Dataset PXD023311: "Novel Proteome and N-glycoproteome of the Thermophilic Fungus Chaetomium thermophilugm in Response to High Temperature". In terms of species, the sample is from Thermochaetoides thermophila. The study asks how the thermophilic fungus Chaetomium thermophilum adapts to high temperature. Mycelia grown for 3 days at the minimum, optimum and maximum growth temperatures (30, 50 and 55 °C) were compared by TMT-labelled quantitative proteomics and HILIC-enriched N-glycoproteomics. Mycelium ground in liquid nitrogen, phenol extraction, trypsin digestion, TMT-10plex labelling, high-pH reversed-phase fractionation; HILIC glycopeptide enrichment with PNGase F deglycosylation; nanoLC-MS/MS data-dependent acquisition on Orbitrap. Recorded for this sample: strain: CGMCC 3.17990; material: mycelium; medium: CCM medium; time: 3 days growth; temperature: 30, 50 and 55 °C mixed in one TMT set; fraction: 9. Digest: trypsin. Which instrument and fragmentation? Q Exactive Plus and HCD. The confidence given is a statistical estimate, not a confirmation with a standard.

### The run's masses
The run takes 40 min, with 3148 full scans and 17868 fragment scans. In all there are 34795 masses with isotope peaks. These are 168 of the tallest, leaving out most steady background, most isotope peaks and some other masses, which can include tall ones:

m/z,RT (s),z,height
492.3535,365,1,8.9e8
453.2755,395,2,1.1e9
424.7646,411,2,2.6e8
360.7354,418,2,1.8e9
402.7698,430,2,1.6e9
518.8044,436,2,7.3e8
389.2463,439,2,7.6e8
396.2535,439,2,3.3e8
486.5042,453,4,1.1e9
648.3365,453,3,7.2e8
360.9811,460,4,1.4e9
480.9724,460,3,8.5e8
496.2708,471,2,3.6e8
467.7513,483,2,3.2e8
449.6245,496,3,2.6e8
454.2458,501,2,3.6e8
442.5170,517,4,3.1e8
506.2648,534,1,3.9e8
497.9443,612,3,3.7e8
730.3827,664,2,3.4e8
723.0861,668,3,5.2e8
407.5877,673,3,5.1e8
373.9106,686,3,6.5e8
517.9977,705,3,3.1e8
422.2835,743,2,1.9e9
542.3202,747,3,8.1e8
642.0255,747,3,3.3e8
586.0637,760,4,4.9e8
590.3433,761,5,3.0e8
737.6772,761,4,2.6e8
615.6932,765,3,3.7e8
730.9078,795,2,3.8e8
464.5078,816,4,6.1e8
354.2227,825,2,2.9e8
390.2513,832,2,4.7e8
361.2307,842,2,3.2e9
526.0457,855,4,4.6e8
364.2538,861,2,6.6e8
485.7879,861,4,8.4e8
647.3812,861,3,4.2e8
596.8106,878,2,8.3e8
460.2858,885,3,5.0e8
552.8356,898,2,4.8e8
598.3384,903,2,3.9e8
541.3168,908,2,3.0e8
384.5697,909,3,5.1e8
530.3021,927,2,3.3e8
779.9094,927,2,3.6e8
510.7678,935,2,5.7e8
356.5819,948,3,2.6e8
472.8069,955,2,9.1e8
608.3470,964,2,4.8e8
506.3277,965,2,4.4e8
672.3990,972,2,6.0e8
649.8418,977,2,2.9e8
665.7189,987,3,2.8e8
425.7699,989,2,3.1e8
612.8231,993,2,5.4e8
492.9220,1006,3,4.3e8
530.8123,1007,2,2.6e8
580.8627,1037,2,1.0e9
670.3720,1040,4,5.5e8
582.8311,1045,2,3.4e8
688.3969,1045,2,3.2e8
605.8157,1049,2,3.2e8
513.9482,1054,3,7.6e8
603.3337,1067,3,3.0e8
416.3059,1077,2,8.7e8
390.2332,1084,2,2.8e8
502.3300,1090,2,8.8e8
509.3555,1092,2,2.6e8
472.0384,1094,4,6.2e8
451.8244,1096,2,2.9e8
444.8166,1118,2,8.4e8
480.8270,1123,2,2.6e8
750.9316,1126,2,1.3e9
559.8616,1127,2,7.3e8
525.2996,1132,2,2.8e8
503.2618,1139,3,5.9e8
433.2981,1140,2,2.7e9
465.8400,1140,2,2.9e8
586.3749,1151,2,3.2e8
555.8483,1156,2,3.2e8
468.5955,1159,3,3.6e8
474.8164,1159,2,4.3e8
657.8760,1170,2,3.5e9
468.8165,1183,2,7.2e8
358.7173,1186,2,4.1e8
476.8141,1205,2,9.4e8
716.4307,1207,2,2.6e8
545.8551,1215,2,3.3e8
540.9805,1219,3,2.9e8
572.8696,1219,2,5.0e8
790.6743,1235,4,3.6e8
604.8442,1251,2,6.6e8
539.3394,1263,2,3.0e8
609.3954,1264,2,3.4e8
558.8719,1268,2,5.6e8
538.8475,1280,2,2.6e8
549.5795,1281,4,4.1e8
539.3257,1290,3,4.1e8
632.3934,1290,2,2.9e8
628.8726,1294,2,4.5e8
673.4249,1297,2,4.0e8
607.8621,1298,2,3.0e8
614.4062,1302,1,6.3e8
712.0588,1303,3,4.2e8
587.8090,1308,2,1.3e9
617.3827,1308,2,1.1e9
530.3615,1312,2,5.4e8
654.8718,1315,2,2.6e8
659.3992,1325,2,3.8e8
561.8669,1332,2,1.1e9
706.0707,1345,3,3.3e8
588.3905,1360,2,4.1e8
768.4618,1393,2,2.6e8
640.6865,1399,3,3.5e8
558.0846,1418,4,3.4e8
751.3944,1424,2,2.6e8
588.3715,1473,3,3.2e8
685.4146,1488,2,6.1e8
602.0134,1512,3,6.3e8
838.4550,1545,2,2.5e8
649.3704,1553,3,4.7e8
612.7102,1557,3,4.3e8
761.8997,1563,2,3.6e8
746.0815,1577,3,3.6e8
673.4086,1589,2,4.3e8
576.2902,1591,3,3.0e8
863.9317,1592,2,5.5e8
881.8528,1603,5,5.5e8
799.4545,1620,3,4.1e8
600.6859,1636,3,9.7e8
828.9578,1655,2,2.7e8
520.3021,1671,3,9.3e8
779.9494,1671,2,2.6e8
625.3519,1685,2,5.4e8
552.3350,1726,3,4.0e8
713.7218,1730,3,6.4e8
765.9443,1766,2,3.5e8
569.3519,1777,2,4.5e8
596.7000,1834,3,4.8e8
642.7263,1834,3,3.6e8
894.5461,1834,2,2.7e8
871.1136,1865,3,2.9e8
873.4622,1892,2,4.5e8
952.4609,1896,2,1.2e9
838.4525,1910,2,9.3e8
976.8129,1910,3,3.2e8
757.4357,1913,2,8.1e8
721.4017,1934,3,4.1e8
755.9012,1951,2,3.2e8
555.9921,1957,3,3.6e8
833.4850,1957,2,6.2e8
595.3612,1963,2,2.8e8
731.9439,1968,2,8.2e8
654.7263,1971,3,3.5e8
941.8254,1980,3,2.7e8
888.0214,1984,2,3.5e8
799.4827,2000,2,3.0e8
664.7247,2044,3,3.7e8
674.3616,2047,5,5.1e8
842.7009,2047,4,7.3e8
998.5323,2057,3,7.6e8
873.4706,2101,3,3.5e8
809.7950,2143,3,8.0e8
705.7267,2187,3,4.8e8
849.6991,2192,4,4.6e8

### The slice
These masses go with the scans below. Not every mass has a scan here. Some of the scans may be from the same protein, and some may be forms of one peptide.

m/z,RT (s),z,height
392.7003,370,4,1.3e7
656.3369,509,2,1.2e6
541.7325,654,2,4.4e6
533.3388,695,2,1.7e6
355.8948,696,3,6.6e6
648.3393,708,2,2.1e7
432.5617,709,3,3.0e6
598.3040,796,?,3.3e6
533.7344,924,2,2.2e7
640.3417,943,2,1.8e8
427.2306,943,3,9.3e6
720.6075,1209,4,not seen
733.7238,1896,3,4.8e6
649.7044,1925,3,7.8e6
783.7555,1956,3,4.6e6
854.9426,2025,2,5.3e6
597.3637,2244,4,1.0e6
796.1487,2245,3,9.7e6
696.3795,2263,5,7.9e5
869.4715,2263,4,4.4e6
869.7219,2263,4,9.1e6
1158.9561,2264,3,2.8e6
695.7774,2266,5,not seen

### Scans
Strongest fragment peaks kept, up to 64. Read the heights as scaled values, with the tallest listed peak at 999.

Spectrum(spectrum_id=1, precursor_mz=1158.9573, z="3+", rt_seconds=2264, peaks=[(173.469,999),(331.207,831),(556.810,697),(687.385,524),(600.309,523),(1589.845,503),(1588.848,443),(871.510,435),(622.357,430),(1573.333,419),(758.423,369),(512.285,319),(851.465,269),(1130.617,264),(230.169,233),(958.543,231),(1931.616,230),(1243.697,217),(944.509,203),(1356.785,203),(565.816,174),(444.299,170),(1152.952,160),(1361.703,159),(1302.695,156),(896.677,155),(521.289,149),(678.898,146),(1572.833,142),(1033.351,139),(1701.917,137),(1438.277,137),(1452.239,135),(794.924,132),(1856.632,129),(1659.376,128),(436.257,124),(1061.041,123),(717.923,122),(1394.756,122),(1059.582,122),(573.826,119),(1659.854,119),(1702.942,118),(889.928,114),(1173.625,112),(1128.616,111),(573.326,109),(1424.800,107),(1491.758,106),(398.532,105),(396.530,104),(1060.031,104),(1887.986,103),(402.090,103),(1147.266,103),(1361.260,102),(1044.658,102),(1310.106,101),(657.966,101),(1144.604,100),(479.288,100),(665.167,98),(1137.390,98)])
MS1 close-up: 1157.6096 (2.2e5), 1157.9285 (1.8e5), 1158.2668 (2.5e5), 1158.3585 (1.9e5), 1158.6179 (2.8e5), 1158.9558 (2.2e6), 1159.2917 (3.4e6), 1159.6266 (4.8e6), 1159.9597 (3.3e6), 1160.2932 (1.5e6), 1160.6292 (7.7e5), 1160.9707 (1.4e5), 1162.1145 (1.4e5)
Shortlist:
  [TMT6plex]-TLQDAISTALLC[Carbamidomethyl]AWLGGLSESTK[TMT6plex]PGDVGR	confident
Marked peaks:
ion	m/z
y(3)	331.21
y(6)	600.31
y(7)^2	479.29
y(9)^2	573.33
y(11)	1361.70
y(14)	1588.85
y(14)^2	794.92
y(15)	1701.92
y(15)^2	851.47
y(16)	1887.99
y(16)^2	944.51
y(18)^2	1060.03
y(23)^2	1302.70
y(25)^2	1394.76
y(26)^2	1452.24
b(2)	444.30
b(4)	687.39
b(5)	758.42
b(6)	871.51
b(7)	958.54
b(8)	1059.58
b(9)	1130.62
b(10)	1243.70
b(11)	1356.79
b(23)^2	1438.28
b(26)^2	1572.83
y(8)-NH3^2	521.29
y(9)-NH3	1128.62
parent-H2O^3	1152.95
cleaved tag	230.17
y(9)^2 M+1	573.83
b(26)^2 M+1	1573.33
y(14) M+1	1589.85

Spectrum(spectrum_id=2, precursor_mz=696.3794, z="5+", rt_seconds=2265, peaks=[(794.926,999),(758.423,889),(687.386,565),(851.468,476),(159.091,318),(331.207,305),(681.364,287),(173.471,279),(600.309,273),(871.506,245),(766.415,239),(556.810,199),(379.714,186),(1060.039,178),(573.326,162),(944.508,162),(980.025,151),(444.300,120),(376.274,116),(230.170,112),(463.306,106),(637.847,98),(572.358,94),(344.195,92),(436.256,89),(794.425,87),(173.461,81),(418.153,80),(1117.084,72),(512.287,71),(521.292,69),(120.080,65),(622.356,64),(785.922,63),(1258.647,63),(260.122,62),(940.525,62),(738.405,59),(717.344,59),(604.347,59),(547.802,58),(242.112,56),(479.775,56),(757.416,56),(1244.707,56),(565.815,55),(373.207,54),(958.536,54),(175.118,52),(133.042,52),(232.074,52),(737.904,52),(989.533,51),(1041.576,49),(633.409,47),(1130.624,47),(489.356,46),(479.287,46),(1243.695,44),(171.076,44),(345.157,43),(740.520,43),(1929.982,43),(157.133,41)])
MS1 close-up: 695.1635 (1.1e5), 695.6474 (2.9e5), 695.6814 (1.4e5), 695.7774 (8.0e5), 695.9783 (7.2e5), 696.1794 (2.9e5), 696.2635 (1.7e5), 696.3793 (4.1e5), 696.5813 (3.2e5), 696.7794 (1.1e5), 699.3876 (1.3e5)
Shortlist:
  [TMT6plex]-TLQDAISTALLC[Carbamidomethyl]AWLGGLSESTK[TMT6plex]PGDVGR via the M+3 peak	confident
Marked peaks:
ion	m/z
y(1)	175.12
y(3)	331.21
y(6)	600.31
y(7)^2	479.29
y(9)^2	573.33
y(10)^2	637.85
y(11)^2	681.36
y(12)^2	737.90
y(13)^2	766.42
y(14)^2	794.93
y(15)^2	851.47
y(16)^2	944.51
y(17)^2	980.03
y(18)^2	1060.04
b(2)	444.30
b(3)	572.36
b(4)	687.39
b(5)	758.42
b(6)	871.51
b(7)	958.54
b(9)	1130.62
b(10)	1243.70
y(8)-NH3^2	521.29
y(13)-H2O^2	757.42
y(14)-H2O^2	785.92
b(7)-H2O	940.53
b(8)-H2O	1041.58
C[Carbamidomethyl]A internal	232.07
STA-H2O internal	242.11
STA internal	260.12
LC[Carbamidomethyl]A internal	345.16
AIST internal	373.21
C[Carbamidomethyl]AW internal	418.15
Imm-C(cam)	133.04
Imm-W	159.09
cleaved tag	230.17
y(12)^2 M+1	738.41
b(10) M+1	1244.71

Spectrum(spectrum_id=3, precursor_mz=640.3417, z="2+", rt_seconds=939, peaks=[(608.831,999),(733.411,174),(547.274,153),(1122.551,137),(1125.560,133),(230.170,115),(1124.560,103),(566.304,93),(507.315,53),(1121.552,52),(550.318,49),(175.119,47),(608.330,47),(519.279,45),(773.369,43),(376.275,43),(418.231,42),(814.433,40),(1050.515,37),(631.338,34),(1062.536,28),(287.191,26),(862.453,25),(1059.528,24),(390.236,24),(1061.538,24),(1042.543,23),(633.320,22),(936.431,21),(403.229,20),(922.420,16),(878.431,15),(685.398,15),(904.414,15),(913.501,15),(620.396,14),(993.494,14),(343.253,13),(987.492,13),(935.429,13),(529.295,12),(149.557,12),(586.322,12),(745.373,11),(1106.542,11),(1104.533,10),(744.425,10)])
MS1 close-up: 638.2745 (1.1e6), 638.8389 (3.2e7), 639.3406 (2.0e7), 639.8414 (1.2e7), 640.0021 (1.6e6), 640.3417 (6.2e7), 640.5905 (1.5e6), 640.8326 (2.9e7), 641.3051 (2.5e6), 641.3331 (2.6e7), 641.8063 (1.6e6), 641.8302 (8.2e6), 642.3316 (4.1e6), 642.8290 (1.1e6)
Shortlist:
  [TMT6plex]-GMEPEMK[TMT6plex]	confident
Marked peaks:
ion	m/z
y(1)	376.28
y(2)	507.32
y(4)	733.41
y(5)	862.45
y(6)	993.49
b(1)	287.19
b(2)	418.23
b(3)	547.27
b(5)	773.37
b(6)	904.41
a(2)	390.24
a(3)	519.28
a(5)	745.37
parent-H2O^2	631.34
cleaved tag	230.17

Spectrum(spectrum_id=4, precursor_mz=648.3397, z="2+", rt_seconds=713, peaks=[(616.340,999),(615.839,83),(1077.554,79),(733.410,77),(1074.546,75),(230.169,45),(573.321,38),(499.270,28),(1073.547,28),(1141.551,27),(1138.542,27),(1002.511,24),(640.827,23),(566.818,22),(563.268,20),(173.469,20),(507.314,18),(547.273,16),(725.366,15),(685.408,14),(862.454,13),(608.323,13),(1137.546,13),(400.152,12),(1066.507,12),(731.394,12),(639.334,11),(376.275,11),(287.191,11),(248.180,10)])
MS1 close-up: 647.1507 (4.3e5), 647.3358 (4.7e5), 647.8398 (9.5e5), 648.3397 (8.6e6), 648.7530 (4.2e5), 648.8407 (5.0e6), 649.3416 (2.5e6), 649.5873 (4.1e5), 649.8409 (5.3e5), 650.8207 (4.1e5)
Against scan 3, this peptide measures about 16.00 Da heavier. The peaks in common include scan 3's b(1), y(1), y(2), y(4) and y(5). Shifted by that mass: scan 3's b(3) to 563.27.
Shortlist:
  [TMT6plex]-GM[Oxidation]EPEMK[TMT6plex]	fairly confident
Marked peaks:
ion	m/z
y(1)	376.28
y(2)	507.31
y(4)	733.41
y(5)	862.45
b(1)	287.19
b(3)	563.27
b(3)-CH4SO	499.27
b(5)-CH4SO	725.37
parent-CH4SO^2	616.34
parent-H2O^2	639.33
cleaved tag	230.17

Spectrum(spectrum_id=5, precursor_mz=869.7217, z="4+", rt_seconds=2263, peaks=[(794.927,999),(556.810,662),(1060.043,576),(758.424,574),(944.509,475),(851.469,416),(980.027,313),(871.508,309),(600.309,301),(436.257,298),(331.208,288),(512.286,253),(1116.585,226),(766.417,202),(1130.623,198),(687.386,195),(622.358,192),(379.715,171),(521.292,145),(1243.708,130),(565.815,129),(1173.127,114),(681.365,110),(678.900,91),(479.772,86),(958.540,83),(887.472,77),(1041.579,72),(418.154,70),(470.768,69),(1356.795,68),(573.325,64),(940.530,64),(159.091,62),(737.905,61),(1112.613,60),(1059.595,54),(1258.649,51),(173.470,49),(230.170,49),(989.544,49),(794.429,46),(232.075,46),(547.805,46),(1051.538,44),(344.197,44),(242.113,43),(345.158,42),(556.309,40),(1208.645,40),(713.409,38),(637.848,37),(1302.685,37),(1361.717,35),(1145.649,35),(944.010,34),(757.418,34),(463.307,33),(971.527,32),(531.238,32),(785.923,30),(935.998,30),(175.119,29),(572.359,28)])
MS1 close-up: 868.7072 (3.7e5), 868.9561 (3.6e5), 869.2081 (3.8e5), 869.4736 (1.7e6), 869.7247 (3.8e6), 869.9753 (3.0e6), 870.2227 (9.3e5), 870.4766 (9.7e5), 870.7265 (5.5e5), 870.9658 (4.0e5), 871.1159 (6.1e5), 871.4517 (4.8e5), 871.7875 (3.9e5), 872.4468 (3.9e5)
Shortlist:
  [TMT6plex]-TLQDAISTALLC[Carbamidomethyl]AWLGGLSESTK[TMT6plex]PGDVGR via the M+1 peak	confident
Marked peaks:
ion	m/z
y(1)	175.12
y(3)	331.21
y(6)	600.31
y(9)	1145.65
y(9)^2	573.33
y(10)^2	637.85
y(11)	1361.72
y(11)^2	681.37
y(12)^2	737.91
y(13)^2	766.42
y(14)^2	794.93
y(15)^2	851.47
y(16)^2	944.51
y(17)^2	980.03
y(18)^2	1060.04
y(19)^2	1116.59
y(20)^2	1173.13
y(21)^2	1208.65
y(23)^2	1302.69
b(3)	572.36
b(4)	687.39
b(5)	758.42
b(6)	871.51
b(7)	958.54
b(8)	1059.60
b(9)	1130.62
b(10)	1243.71
b(11)	1356.80
y(13)-H2O^2	757.42
y(14)-H2O^2	785.92
y(16)-NH3^2	936.00
y(18)-NH3^2	1051.54
b(7)-H2O	940.53
b(8)-H2O	1041.58
b(9)-H2O	1112.61
C[Carbamidomethyl]A internal	232.08
LC[Carbamidomethyl]A internal	345.16
C[Carbamidomethyl]AW internal	418.15
LC[Carbamidomethyl]AW internal	531.24
Imm-W	159.09
cleaved tag	230.17

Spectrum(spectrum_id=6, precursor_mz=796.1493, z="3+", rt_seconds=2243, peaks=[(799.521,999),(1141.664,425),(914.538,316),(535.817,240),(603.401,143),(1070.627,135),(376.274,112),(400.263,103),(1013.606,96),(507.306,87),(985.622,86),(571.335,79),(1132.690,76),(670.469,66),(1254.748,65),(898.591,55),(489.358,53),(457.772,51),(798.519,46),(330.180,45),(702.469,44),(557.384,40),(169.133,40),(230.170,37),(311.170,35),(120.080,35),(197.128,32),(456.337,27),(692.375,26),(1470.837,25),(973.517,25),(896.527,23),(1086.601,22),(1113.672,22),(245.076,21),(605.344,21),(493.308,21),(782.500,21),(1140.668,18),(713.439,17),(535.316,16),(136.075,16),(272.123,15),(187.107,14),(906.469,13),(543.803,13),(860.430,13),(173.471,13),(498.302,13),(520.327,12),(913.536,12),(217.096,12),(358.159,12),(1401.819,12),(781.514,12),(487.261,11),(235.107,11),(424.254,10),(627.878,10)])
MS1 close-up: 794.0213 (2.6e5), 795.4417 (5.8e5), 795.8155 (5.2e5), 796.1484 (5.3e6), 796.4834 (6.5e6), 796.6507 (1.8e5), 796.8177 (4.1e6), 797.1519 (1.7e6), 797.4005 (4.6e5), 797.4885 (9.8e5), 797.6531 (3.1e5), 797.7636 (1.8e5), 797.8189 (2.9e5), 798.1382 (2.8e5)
Shortlist:
  [TMT6plex]-LLTLEDVGAIFSVPVNLK[TMT6plex]	confident
Marked peaks:
ion	m/z
y(1)	376.27
y(2)	489.36
y(3)	603.40
y(4)	702.47
y(5)^2	400.26
y(6)	898.59
y(7)	985.62
y(8)	1132.69
b(2)	456.34
b(3)	557.38
b(4)	670.47
b(6)	914.54
b(7)	1013.61
b(8)	1070.63
b(9)	1141.66
b(10)	1254.75
b(11)	1401.82
y(5)-NH3	782.50
b(6)-H2O	896.53
b(12)-H2O	1470.84
a(9)	1113.67
VP-CO internal	169.13
SV internal	187.11
VP internal	197.13
FS-H2O internal	217.10
FS internal	235.11
ED internal	245.08
DVG internal	272.12
PVN internal	311.17
LED internal	358.16
PVNL internal	424.25
Imm-F	120.08
cleaved tag	230.17

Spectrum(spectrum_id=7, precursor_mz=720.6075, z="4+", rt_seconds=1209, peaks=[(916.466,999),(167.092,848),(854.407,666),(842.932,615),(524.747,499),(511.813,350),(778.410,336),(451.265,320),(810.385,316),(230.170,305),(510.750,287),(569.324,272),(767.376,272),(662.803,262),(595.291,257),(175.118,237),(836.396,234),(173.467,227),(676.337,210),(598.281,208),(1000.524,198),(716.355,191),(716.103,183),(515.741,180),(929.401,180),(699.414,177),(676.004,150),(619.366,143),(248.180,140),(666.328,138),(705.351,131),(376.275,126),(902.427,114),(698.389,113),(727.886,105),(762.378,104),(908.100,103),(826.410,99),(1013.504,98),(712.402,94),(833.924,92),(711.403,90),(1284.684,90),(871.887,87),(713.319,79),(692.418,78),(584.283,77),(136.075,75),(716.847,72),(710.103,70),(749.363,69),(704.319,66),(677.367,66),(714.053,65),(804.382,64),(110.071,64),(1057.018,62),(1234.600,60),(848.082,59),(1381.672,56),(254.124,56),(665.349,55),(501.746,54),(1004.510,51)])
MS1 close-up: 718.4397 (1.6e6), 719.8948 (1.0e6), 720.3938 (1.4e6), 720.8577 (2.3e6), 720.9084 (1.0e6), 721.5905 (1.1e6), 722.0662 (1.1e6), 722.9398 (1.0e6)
Shortlist:
  [TMT6plex]-SYDATSH[Carbamidomethyl]FETTTDDVK[TMT6plex]DIYR	fairly confident
Marked peaks:
ion	m/z
y(1)	175.12
y(3)	451.27
y(6)^2	511.81
y(7)^2	569.32
y(9)^2	677.37
y(10)^2	727.89
y(11)^2	778.41
y(12)^2	842.93
y(13)^2	916.47
y(14)^2	1013.50
y(14)^3	676.00
y(15)^2	1057.02
y(17)^3	762.38
b(3)	595.29
b(4)	666.33
b(5)	767.38
b(6)	854.41
b(7)^2	524.75
b(8)^2	598.28
b(9)^2	662.80
b(10)^2	713.32
b(13)^2	871.89
b(14)^2	929.40
b(17)^3	810.39
b(18)^3	848.08
b(19)^3	902.43
y(12)-H2O^2	833.92
b(5)-H2O	749.36
b(6)-H2O	836.40
b(7)-H2O^2	515.74
b(10)-H2O^2	704.32
a(6)	826.41
parent-H2O^4	716.10
parent-NH3^4	716.36
Imm-H	110.07
Imm-Y	136.08
cleaved tag	230.17
y(14)^3 M+1	676.34

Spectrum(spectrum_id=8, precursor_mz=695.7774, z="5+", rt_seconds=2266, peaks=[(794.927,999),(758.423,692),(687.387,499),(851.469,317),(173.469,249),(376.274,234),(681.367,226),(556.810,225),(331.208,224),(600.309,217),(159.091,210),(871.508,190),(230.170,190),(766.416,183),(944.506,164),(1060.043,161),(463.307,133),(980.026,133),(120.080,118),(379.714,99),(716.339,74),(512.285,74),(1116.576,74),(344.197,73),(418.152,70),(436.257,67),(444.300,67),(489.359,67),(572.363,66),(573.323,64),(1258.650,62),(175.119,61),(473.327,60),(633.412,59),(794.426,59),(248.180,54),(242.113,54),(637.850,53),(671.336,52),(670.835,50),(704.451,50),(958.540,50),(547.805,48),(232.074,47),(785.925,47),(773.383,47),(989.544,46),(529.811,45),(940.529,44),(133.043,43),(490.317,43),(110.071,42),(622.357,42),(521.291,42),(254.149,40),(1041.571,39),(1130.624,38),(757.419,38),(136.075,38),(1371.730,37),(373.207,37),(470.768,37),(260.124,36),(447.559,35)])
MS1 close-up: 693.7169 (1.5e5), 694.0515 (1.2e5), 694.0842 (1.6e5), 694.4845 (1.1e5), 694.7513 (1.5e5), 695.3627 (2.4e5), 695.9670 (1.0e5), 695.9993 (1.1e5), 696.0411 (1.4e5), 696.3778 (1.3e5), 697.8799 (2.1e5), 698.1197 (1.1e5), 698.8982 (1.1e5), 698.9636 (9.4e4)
Same neutral mass as scan 1, at another charge and at about the same time. Recurring here: that scan's b(9), y(3), y(6), y(9)^2, y(14)^2, y(15)^2, y(16)^2 and y(18)^2.
Shortlist:
  [TMT6plex]-TLQDAISTALLC[Carbamidomethyl]AWLGGLSESTK[TMT6plex]PGDVGR	confident
Marked peaks:
ion	m/z
y(1)	175.12
y(3)	331.21
y(6)	600.31
y(8)^2	529.81
y(9)^2	573.32
y(10)^2	637.85
y(11)^2	681.37
y(13)^2	766.42
y(14)^2	794.93
y(15)^2	851.47
y(16)^2	944.51
y(17)^2	980.03
y(18)^2	1060.04
y(19)^2	1116.58
b(2)	444.30
b(3)	572.36
b(4)	687.39
b(5)	758.42
b(6)	871.51
b(7)	958.54
b(9)	1130.62
y(14)-H2O^2	785.93
b(7)-H2O	940.53
b(8)-H2O	1041.57
C[Carbamidomethyl]A internal	232.07
STA-H2O internal	242.11
STA internal	260.12
AIST internal	373.21
C[Carbamidomethyl]AW internal	418.15
Imm-C(cam)	133.04
Imm-W	159.09
cleaved tag	230.17

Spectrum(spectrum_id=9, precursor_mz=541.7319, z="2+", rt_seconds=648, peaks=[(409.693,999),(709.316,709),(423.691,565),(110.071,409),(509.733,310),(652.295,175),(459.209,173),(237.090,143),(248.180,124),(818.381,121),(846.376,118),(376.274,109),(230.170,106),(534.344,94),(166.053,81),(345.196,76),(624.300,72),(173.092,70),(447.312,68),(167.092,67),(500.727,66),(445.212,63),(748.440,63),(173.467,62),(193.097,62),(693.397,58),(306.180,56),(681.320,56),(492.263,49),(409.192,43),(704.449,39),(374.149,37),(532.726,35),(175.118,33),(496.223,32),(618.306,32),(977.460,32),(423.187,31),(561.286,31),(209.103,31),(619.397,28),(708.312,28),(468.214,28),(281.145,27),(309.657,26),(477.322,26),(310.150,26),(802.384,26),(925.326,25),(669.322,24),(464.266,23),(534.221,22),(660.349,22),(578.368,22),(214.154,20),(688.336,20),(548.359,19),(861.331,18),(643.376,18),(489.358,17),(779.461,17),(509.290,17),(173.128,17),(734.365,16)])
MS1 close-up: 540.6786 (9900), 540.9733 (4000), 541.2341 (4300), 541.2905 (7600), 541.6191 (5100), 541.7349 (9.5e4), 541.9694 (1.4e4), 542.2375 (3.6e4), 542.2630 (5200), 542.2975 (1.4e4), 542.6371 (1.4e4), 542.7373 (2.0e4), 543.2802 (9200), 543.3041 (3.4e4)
Shortlist:
  [TMT6plex]-DFC[Carbamidomethyl]GHAM[Oxidation]	confident
Marked peaks:
ion	m/z
y(1)	166.05
y(2)	237.09
y(3)	374.15
b(1)	345.20
b(2)	492.26
b(3)	652.30
b(4)	709.32
b(5)	846.38
b(5)^2	423.69
b(6)^2	459.21
y(2)-CH4SO	173.09
y(3)-CH4SO	310.15
a(2)	464.27
a(3)	624.30
a(4)	681.32
a(5)	818.38
parent-CH4SO^2	509.73
parent-H2O^2	532.73
HA internal	209.10
Imm-H	110.07
cleaved tag	230.17

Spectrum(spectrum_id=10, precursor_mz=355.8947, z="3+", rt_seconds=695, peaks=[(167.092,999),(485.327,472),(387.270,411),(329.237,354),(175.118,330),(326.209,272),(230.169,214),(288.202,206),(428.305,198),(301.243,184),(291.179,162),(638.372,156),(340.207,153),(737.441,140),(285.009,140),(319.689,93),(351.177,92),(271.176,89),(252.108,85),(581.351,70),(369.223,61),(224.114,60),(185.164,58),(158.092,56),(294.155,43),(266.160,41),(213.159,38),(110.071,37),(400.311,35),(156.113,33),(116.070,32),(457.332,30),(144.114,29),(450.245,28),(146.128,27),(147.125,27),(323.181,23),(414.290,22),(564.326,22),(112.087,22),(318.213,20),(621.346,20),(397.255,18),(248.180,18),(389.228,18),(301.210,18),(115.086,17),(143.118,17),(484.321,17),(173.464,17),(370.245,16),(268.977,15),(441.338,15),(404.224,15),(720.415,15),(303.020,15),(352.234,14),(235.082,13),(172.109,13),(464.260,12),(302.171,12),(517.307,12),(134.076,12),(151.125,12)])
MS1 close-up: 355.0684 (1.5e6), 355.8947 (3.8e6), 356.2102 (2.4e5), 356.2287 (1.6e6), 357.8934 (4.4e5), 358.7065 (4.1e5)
Shortlist:
  [TMT6plex]-VVGH[Carbamidomethyl]VLR	fairly confident
Marked peaks:
ion	m/z
y(1)	175.12
y(2)	288.20
y(3)	387.27
y(4)	581.35
y(4)^2	291.18
y(5)	638.37
y(5)^2	319.69
y(6)	737.44
y(6)^2	369.22
b(1)	329.24
b(2)	428.31
b(3)	485.33
b(4)^2	340.21
y(1)-NH3	158.09
y(2)-NH3	271.18
y(3)-NH3	370.25
y(4)-NH3	564.33
y(5)-NH3	621.35
y(6)-NH3	720.42
a(1)	301.24
a(2)	400.31
a(3)	457.33
VL-CO internal	185.16
VL internal	213.16
GH[Carbamidomethyl]-CO internal	224.11
GH[Carbamidomethyl] internal	252.11
H[Carbamidomethyl]V-CO internal	266.16
H[Carbamidomethyl]V internal	294.16
VGH[Carbamidomethyl] internal	351.18
VGH[Carbamidomethyl]V internal	450.25
GH[Carbamidomethyl]VL internal	464.26
Imm-H	110.07
Imm-R-NH3	112.09
cleaved tag	230.17

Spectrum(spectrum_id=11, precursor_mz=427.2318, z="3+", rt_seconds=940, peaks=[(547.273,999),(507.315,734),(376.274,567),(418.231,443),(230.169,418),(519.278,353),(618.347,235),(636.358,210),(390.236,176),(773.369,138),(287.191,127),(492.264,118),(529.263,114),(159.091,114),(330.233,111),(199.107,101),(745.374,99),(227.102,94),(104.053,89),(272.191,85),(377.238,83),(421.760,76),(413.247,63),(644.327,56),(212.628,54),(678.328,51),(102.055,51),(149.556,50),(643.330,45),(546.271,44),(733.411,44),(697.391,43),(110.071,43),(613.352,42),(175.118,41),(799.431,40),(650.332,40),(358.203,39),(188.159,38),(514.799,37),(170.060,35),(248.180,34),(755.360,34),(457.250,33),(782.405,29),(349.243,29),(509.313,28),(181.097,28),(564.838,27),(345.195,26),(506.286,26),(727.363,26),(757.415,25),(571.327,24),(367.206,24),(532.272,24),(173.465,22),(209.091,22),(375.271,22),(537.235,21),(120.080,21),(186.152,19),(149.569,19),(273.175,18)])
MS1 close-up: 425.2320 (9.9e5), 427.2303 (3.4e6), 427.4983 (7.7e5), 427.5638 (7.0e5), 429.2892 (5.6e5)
Same neutral mass as scan 3, in a different charge state and at about the same time. The peaks in common include scan 3's b(1), b(2), b(3), b(5), y(1), y(2) and y(4).
Shortlist:
  [TMT6plex]-GMEPEMK[TMT6plex]	confident
Marked peaks:
ion	m/z
y(1)	376.27
y(2)	507.32
y(3)	636.36
y(4)	733.41
y(4)^2	367.21
b(1)	287.19
b(2)	418.23
b(3)	547.27
b(4)	644.33
b(5)	773.37
y(3)-H2O	618.35
y(4)-H2O^2	358.20
b(3)-H2O	529.26
b(5)-H2O	755.36
a(2)	390.24
a(3)	519.28
a(5)	745.37
EP-CO internal	199.11
EP-H2O internal	209.09
EP internal	227.10
Imm-E	102.06
Imm-M	104.05
cleaved tag	230.17

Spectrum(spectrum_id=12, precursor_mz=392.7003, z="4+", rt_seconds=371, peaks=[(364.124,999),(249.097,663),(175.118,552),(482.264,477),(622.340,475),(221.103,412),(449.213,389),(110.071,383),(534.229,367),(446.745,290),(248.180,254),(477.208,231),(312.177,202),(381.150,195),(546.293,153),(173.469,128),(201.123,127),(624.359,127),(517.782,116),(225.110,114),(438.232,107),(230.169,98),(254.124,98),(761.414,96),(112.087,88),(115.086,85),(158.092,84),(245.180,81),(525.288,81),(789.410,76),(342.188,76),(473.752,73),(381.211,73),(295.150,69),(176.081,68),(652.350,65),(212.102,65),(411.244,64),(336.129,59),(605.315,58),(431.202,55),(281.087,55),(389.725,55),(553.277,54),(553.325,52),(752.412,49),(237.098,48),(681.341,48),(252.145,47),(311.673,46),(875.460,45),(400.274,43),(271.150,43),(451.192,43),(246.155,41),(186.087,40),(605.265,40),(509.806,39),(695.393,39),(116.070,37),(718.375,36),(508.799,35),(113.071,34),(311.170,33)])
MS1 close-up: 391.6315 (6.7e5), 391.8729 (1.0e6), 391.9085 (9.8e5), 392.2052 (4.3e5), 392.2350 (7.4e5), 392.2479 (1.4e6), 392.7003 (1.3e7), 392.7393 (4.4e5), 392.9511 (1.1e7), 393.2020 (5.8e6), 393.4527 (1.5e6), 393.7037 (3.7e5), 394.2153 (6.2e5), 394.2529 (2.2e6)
Shortlist: not identified

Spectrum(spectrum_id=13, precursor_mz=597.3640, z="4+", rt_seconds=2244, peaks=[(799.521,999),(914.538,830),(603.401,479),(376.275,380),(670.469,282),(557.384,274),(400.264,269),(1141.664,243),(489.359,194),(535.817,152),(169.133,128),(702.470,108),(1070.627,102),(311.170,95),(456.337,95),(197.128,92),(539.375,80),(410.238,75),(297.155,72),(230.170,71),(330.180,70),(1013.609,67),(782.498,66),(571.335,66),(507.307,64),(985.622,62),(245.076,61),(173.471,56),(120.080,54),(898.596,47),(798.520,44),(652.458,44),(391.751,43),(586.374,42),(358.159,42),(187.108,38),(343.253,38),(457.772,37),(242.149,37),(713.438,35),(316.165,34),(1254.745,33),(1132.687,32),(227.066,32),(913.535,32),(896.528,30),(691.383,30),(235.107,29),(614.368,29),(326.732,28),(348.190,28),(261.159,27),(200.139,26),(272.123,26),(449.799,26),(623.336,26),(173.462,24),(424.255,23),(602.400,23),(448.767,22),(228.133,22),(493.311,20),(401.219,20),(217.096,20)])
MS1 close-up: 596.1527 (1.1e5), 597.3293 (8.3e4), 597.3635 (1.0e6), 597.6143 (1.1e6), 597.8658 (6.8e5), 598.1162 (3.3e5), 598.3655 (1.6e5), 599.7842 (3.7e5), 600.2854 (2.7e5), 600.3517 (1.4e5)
Same neutral mass as scan 6, in a different charge state and at about the same time. The peaks in common include scan 6's y(1), y(2), y(3), y(4), y(5)^2, y(6), y(7) and y(8).
Shortlist:
  [TMT6plex]-LLTLEDVGAIFSVPVNLK[TMT6plex]	confident
Marked peaks:
ion	m/z
y(1)	376.28
y(2)	489.36
y(3)	603.40
y(4)	702.47
y(5)^2	400.26
y(6)	898.60
y(6)^2	449.80
y(7)	985.62
y(7)^2	493.31
y(8)	1132.69
b(1)	343.25
b(2)	456.34
b(3)	557.38
b(4)	670.47
b(6)	914.54
b(7)	1013.61
b(8)	1070.63
b(9)	1141.66
b(10)	1254.75
y(3)-NH3	586.37
y(5)-NH3	782.50
y(5)-NH3^2	391.75
b(3)-H2O	539.38
b(4)-H2O	652.46
b(6)-H2O	896.53
VP-CO internal	169.13
SV internal	187.11
VP internal	197.13
NL-CO internal	200.14
FS-H2O internal	217.10
ED-H2O internal	227.07
NL internal	228.13
FS internal	235.11
GAI internal	242.15
ED internal	245.08
IF internal	261.16
DVG internal	272.12
PVN internal	311.17
IFS-H2O internal	330.18
IFS internal	348.19
LED internal	358.16
VPVN internal	410.24
PVNL internal	424.26
Imm-F	120.08
cleaved tag	230.17

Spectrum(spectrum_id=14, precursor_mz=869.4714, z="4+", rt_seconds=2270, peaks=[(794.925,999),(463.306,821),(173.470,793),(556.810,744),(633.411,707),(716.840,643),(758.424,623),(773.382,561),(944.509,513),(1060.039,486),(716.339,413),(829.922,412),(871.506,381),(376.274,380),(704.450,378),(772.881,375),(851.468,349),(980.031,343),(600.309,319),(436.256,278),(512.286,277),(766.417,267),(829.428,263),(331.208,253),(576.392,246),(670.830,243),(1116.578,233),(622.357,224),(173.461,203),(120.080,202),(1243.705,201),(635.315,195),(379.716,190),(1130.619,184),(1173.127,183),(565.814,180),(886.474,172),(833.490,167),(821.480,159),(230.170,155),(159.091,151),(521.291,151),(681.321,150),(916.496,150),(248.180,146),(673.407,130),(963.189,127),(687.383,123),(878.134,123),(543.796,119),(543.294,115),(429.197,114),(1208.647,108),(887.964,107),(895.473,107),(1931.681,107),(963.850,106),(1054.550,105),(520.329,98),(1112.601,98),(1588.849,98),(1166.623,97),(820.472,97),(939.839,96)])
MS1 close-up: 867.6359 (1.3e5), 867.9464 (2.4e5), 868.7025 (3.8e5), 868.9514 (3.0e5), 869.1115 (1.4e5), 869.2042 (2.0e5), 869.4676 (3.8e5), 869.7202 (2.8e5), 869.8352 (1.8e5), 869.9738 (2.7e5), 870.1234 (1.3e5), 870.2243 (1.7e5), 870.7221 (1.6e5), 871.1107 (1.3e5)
Same neutral mass as scan 8, at another charge and at about the same time. The peaks in common include scan 8's y(6), y(13)^2, y(14)^2, y(15)^2, y(16)^2, y(17)^2, y(18)^2 and y(19)^2.
Shortlist:
  [TMT6plex]-TLQDAISTALLC[Carbamidomethyl]AWLGGLSESTK[TMT6plex]PGDVGR	confident
Marked peaks:
ion	m/z
y(3)	331.21
y(6)	600.31
y(13)^2	766.42
y(14)	1588.85
y(14)^2	794.93
y(15)^2	851.47
y(16)^2	944.51
y(17)^2	980.03
y(18)^2	1060.04
y(19)^2	1116.58
y(20)^2	1173.13
y(21)^2	1208.65
b(4)	687.38
b(5)	758.42
b(6)	871.51
b(9)	1130.62
b(10)	1243.71
Imm-W	159.09
cleaved tag	230.17

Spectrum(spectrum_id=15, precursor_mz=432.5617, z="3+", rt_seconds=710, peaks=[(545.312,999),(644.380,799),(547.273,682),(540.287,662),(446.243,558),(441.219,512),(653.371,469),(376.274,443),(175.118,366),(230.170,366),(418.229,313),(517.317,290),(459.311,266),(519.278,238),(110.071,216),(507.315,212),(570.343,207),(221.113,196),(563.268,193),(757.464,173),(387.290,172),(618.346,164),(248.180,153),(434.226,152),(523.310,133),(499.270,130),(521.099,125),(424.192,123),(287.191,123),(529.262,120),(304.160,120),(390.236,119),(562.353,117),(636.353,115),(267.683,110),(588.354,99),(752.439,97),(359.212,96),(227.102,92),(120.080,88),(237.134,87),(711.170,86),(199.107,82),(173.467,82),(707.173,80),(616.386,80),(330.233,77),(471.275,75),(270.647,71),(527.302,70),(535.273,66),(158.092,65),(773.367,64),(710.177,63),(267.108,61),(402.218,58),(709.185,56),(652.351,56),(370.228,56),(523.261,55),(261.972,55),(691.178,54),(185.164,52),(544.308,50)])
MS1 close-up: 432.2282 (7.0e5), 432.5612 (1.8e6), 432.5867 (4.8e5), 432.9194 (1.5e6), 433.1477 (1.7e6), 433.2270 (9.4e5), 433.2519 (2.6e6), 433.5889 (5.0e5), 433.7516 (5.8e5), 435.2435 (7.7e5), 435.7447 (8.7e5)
Against scan 11, this peptide measures about 15.99 Da heavier. The peaks in common include scan 11's b(1), b(2), b(3), b(5) and y(1). Shifted by that mass: scan 11's y(2) to 523.31, y(3) to 652.35.
Shortlist:
  [TMT6plex]-GMEPEM[Oxidation]K[TMT6plex]	leaning
  [TMT6plex]-GM[Oxidation]EPEMK[TMT6plex]	doubtful
The peaks do not settle the modification site.
Marked peaks, taking the likeliest candidate:
ion	m/z
y(1)	376.27
y(2)	523.31
y(3)	652.35
b(1)	287.19
b(2)	418.23
b(3)	547.27
b(5)	773.37
y(2)-CH4SO	459.31
y(3)-CH4SO	588.35
b(3)-H2O	529.26
a(2)	390.24
a(3)	519.28
cleaved tag	230.17

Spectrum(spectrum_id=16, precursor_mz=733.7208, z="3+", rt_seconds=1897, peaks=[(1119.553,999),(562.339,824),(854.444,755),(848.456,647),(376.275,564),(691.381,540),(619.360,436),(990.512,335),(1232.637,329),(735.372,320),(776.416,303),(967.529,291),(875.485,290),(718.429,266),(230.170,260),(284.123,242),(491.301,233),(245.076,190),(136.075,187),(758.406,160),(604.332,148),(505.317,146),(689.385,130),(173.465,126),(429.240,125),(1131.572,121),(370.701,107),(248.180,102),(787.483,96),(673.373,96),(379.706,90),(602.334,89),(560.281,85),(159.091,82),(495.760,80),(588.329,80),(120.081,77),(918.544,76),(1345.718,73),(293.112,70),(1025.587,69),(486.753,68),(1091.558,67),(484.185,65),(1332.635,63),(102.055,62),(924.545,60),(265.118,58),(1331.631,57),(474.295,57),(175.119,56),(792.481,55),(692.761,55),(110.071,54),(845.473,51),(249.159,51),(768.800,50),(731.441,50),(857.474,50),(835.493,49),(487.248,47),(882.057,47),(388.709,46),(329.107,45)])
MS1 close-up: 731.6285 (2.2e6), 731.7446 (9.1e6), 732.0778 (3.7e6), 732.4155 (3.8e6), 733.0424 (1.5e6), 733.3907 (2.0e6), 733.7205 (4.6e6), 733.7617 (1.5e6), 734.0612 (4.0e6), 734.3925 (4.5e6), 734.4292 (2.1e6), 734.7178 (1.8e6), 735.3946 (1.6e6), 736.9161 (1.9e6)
Shortlist:
  [TMT6plex]-MLNTSVDEIIYEGEK[TMT6plex]	confident
Marked peaks:
ion	m/z
y(1)	376.28
y(2)	505.32
y(3)	562.34
y(4)	691.38
y(5)	854.44
y(6)	967.53
b(2)	474.30
b(4)	689.39
b(5)	776.42
b(6)	875.49
b(7)	990.51
b(8)	1119.55
b(9)	1232.64
b(10)	1345.72
y(4)-H2O	673.37
b(5)-H2O	758.41
b(6)-H2O	857.47
a(8)	1091.56
DE internal	245.08
YE-CO internal	265.12
YE internal	293.11
Imm-E	102.06
Imm-Y	136.08
cleaved tag	230.17

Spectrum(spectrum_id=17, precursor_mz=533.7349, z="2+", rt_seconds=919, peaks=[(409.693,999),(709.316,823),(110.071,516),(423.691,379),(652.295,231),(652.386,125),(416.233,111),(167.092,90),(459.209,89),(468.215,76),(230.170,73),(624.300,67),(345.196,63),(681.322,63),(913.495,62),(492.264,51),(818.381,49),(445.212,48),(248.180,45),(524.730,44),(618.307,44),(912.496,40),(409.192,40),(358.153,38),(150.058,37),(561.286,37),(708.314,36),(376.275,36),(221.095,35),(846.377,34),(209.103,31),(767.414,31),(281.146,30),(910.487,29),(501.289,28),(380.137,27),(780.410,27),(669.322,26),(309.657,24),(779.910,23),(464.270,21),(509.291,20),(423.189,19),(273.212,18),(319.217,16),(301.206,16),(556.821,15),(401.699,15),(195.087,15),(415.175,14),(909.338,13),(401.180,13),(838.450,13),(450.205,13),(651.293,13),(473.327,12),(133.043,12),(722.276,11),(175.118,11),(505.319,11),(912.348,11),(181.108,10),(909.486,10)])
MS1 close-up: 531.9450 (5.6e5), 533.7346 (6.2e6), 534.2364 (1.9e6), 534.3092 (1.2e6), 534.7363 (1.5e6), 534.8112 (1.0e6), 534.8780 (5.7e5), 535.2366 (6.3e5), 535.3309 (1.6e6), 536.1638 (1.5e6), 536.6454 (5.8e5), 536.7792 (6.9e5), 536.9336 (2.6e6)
Relative to scan 9, this peptide measures about 15.99 Da lighter. Recurring here: scan 9's b(1), b(2), b(3), b(4), b(5), b(5)^2 and b(6)^2. Moved by the same mass: that scan's y(1) to 150.06, y(2) to 221.10, y(3) to 358.15.
Shortlist:
  [TMT6plex]-DFC[Carbamidomethyl]GHAM	fairly confident
Marked peaks:
ion	m/z
y(1)	150.06
y(2)	221.10
y(3)	358.15
y(4)	415.18
y(6)	722.28
b(1)	345.20
b(2)	492.26
b(3)	652.30
b(4)	709.32
b(5)	846.38
b(5)^2	423.69
b(6)^2	459.21
b(6)-H2O^2	450.21
a(2)	464.27
a(3)	624.30
a(4)	681.32
a(5)	818.38
parent-H2O^2	524.73
GH-CO internal	167.09
HA-CO internal	181.11
GH internal	195.09
HA internal	209.10
Imm-H	110.07
Imm-C(cam)	133.04
cleaved tag	230.17

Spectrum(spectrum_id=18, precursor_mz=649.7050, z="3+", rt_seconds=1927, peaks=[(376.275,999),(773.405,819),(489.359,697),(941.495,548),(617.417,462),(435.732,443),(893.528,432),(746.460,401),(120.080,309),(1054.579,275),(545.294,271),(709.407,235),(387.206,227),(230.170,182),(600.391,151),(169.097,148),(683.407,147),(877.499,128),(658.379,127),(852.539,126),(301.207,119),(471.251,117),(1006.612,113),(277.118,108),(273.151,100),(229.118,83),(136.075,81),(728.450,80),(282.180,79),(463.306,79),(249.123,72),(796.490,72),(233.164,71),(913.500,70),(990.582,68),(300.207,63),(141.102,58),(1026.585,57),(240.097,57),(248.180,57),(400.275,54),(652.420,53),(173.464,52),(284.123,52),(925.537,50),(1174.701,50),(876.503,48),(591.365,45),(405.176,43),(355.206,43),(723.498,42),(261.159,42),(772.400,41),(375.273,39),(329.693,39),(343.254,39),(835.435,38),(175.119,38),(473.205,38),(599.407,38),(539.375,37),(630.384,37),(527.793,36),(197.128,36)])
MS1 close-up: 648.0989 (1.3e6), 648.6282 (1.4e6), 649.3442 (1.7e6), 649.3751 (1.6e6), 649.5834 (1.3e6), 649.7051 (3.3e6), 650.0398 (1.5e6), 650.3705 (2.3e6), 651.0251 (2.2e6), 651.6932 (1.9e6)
Shortlist:
  [TMT6plex]-APM[Oxidation]IDPALFEQLK[TMT6plex]	confident
Marked peaks:
ion	m/z
y(1)	376.28
y(2)	489.36
y(3)	617.42
y(4)	746.46
y(5)	893.53
y(6)	1006.61
y(8)	1174.70
b(1)	301.21
b(3)	545.29
b(4)	658.38
b(5)	773.41
b(7)	941.50
b(8)	1054.58
y(3)-H2O	599.41
y(3)-NH3	600.39
y(4)-H2O	728.45
y(5)-NH3	876.50
b(5)-CH4SO	709.41
b(7)-CH4SO	877.50
b(8)-CH4SO	990.58
a(4)	630.38
a(7)	913.50
a(8)	1026.59
PA-CO internal	141.10
PA internal	169.10
ID internal	229.12
LF-CO internal	233.16
FE-CO internal	249.12
LF internal	261.16
FE internal	277.12
PAL internal	282.18
DPA internal	284.12
FEQ internal	405.18
PM[Oxidation]ID internal	473.21
Imm-F	120.08
cleaved tag	230.17
Likely also present: [TMT6plex]-VAPWLEEDEYLK[TMT6plex] [z=3] - b(2) 400.28, y(3) 652.42, b(4) 683.41, b(5) 796.49, b(6) 925.54

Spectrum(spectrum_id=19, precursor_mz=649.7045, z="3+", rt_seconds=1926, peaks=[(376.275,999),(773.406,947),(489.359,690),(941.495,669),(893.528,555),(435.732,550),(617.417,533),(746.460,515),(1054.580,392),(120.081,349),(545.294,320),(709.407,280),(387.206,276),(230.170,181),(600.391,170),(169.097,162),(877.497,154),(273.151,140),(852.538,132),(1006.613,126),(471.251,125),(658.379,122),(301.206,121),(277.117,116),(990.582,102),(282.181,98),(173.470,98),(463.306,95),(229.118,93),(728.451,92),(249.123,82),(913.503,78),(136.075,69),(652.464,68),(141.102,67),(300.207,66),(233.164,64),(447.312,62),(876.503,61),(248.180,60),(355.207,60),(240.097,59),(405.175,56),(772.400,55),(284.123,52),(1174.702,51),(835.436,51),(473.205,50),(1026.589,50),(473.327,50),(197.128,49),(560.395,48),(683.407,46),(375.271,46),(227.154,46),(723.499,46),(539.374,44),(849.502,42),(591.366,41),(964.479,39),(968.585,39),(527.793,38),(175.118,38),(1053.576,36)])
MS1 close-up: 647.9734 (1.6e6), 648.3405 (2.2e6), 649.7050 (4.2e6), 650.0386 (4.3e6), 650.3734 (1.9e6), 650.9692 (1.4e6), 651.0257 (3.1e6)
The same precursor as scan 18 and at about the same time. The peaks in common include scan 18's b(8), y(1), y(2), y(3), y(4), y(5), y(6) and y(8).
Shortlist:
  [TMT6plex]-APM[Oxidation]IDPALFEQLK[TMT6plex]	confident
Marked peaks:
ion	m/z
y(1)	376.28
y(2)	489.36
y(3)	617.42
y(4)	746.46
y(5)	893.53
y(6)	1006.61
y(8)	1174.70
b(1)	301.21
b(3)	545.29
b(4)	658.38
b(5)	773.41
b(7)	941.50
b(8)	1054.58
y(3)-NH3	600.39
y(4)-H2O	728.45
y(5)-NH3	876.50
b(5)-CH4SO	709.41
b(7)-CH4SO	877.50
b(8)-CH4SO	990.58
a(7)	913.50
a(8)	1026.59
PA-CO internal	141.10
PA internal	169.10
ID internal	229.12
FE-CO internal	249.12
FE internal	277.12
PAL internal	282.18
DPA internal	284.12
FEQ internal	405.18
PM[Oxidation]ID internal	473.21
Imm-F	120.08
cleaved tag	230.17

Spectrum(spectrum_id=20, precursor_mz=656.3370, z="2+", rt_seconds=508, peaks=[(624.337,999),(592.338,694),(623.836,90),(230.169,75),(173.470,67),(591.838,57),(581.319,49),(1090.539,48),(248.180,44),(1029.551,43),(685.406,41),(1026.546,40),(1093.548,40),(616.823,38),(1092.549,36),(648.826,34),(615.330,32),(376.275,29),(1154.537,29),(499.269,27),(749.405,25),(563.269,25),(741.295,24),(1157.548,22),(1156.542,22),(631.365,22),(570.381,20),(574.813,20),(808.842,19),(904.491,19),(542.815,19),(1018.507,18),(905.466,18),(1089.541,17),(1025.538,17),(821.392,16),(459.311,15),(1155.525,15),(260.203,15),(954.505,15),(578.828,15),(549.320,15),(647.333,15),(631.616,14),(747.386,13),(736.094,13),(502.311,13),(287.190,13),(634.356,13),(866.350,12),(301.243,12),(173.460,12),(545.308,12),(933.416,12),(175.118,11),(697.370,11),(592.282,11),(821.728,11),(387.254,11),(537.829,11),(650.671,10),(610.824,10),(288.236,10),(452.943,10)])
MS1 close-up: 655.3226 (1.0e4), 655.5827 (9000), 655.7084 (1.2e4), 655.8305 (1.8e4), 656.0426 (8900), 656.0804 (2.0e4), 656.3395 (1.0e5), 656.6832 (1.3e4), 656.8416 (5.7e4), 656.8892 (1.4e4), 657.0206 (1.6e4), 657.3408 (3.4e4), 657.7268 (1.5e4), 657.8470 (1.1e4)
Against scan 4, the neutral mass is about 15.99 Da heavier. Shared peaks include that scan's b(1), b(3) and y(1). Moved by the same mass: scan 4's y(4) to 749.41.
Shortlist:
  [TMT6plex]-GM[Oxidation]EPEM[Oxidation]K[TMT6plex]	fairly confident
Marked peaks:
ion	m/z
y(1)	376.28
y(4)	749.41
b(1)	287.19
b(3)	563.27
y(2)-CH4SO	459.31
y(4)-CH4SO	685.41
b(3)-CH4SO	499.27
parent-CH4SO^2	624.34
parent-H2O^2	647.33
cleaved tag	230.17

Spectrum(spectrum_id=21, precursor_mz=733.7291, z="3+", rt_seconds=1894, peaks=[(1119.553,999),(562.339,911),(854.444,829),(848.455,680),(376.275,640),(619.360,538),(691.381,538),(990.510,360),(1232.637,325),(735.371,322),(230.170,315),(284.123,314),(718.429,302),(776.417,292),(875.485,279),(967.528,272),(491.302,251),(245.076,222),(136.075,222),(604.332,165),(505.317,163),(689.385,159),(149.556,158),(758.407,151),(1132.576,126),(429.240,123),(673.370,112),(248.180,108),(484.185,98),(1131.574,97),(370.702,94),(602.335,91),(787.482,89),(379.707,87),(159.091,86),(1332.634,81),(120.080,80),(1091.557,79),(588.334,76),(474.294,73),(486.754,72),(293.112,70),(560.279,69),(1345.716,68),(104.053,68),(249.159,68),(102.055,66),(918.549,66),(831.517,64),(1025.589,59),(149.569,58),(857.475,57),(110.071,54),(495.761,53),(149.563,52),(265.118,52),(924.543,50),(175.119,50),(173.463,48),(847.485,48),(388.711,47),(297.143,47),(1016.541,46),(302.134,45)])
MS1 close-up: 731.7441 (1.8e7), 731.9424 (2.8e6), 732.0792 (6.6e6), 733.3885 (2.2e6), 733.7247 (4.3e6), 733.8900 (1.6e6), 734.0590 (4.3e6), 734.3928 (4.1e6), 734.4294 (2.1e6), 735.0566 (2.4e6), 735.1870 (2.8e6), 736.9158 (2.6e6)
Same precursor as scan 16 and at about the same time. The peaks in common include that scan's b(9), b(10), y(1), y(2), y(3), y(4), y(5) and y(6).
Shortlist:
  [TMT6plex]-MLNTSVDEIIYEGEK[TMT6plex]	fairly confident
Marked peaks:
ion	m/z
y(1)	376.28
y(2)	505.32
y(3)	562.34
y(4)	691.38
y(5)	854.44
y(6)	967.53
b(2)	474.29
b(3)	588.33
b(4)	689.39
b(5)	776.42
b(6)	875.49
b(7)	990.51
b(8)	1119.55
b(9)	1232.64
b(10)	1345.72
y(4)-H2O	673.37
b(5)-H2O	758.41
b(6)-H2O	857.48
a(6)	847.49
a(8)	1091.56
DE internal	245.08
YE-CO internal	265.12
SVD-H2O internal	284.12
YE internal	293.11
SVD internal	302.13
Imm-E	102.06
Imm-M	104.05
Imm-Y	136.08
cleaved tag	230.17

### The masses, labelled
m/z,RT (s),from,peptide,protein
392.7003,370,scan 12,not assigned,-
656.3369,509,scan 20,[TMT6plex]-GM[Oxidation]EPEM[Oxidation]K[TMT6plex],Rab GDP dissociation inhibitor (G0S8F2)
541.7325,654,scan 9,[TMT6plex]-DFC[Carbamidomethyl]GHAM[Oxidation],Rab GDP dissociation inhibitor (G0S8F2)
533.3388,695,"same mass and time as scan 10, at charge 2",[TMT6plex]-VVGH[Carbamidomethyl]VLR,Rab GDP dissociation inhibitor (G0S8F2)
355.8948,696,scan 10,[TMT6plex]-VVGH[Carbamidomethyl]VLR,Rab GDP dissociation inhibitor (G0S8F2)
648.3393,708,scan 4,[TMT6plex]-GM[Oxidation]EPEMK[TMT6plex],Rab GDP dissociation inhibitor (G0S8F2)
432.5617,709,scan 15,[TMT6plex]-GMEPEM[Oxidation]K[TMT6plex] (site uncertain),Rab GDP dissociation inhibitor (G0S8F2)
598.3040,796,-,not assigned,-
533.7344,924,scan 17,[TMT6plex]-DFC[Carbamidomethyl]GHAM,Rab GDP dissociation inhibitor (G0S8F2)
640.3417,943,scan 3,[TMT6plex]-GMEPEMK[TMT6plex],Rab GDP dissociation inhibitor (G0S8F2)
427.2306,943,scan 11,[TMT6plex]-GMEPEMK[TMT6plex],Rab GDP dissociation inhibitor (G0S8F2)
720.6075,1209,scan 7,[TMT6plex]-SYDATSH[Carbamidomethyl]FETTTDDVK[TMT6plex]DIYR,Rab GDP dissociation inhibitor (G0S8F2)
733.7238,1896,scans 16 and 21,[TMT6plex]-MLNTSVDEIIYEGEK[TMT6plex],Rab GDP dissociation inhibitor (G0S8F2)
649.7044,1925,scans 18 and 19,[TMT6plex]-APM[Oxidation]IDPALFEQLK[TMT6plex],Putative sequence-specific DNA binding protein (G0SDS6)
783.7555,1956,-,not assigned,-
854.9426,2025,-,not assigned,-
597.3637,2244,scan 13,[TMT6plex]-LLTLEDVGAIFSVPVNLK[TMT6plex],Putative sequence-specific DNA binding protein (G0SDS6)
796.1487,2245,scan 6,[TMT6plex]-LLTLEDVGAIFSVPVNLK[TMT6plex],Putative sequence-specific DNA binding protein (G0SDS6)
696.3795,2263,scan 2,[TMT6plex]-TLQDAISTALLC[Carbamidomethyl]AWLGGLSESTK[TMT6plex]PGDVGR via the M+3 peak,Putative sequence-specific DNA binding protein (G0SDS6)
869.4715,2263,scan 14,[TMT6plex]-TLQDAISTALLC[Carbamidomethyl]AWLGGLSESTK[TMT6plex]PGDVGR,Putative sequence-specific DNA binding protein (G0SDS6)
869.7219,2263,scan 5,[TMT6plex]-TLQDAISTALLC[Carbamidomethyl]AWLGGLSESTK[TMT6plex]PGDVGR via the M+1 peak,Putative sequence-specific DNA binding protein (G0SDS6)
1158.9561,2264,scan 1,[TMT6plex]-TLQDAISTALLC[Carbamidomethyl]AWLGGLSESTK[TMT6plex]PGDVGR,Putative sequence-specific DNA binding protein (G0SDS6)
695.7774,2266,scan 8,[TMT6plex]-TLQDAISTALLC[Carbamidomethyl]AWLGGLSESTK[TMT6plex]PGDVGR,Putative sequence-specific DNA binding protein (G0SDS6)

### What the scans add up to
- Scans 1, 2, 5, 6, 8, 13, 14, 18 and 19: 3 peptides of Putative sequence-specific DNA binding protein (CTHT_0052830, G0SDS6, Chaetomium thermophilum). These scans cover residues 2-14 and 96-142 of its 238 residues.
- Scans 3, 4, 7, 9, 10, 11, 15, 16, 17, 20 and 21: 5 peptides of Rab GDP dissociation inhibitor (CTHT_0029670, G0S8F2, Chaetomium thermophilum). These scans cover residues 193-199, 262-276, 286-292, 313-319 and 425-444 of its 465 residues.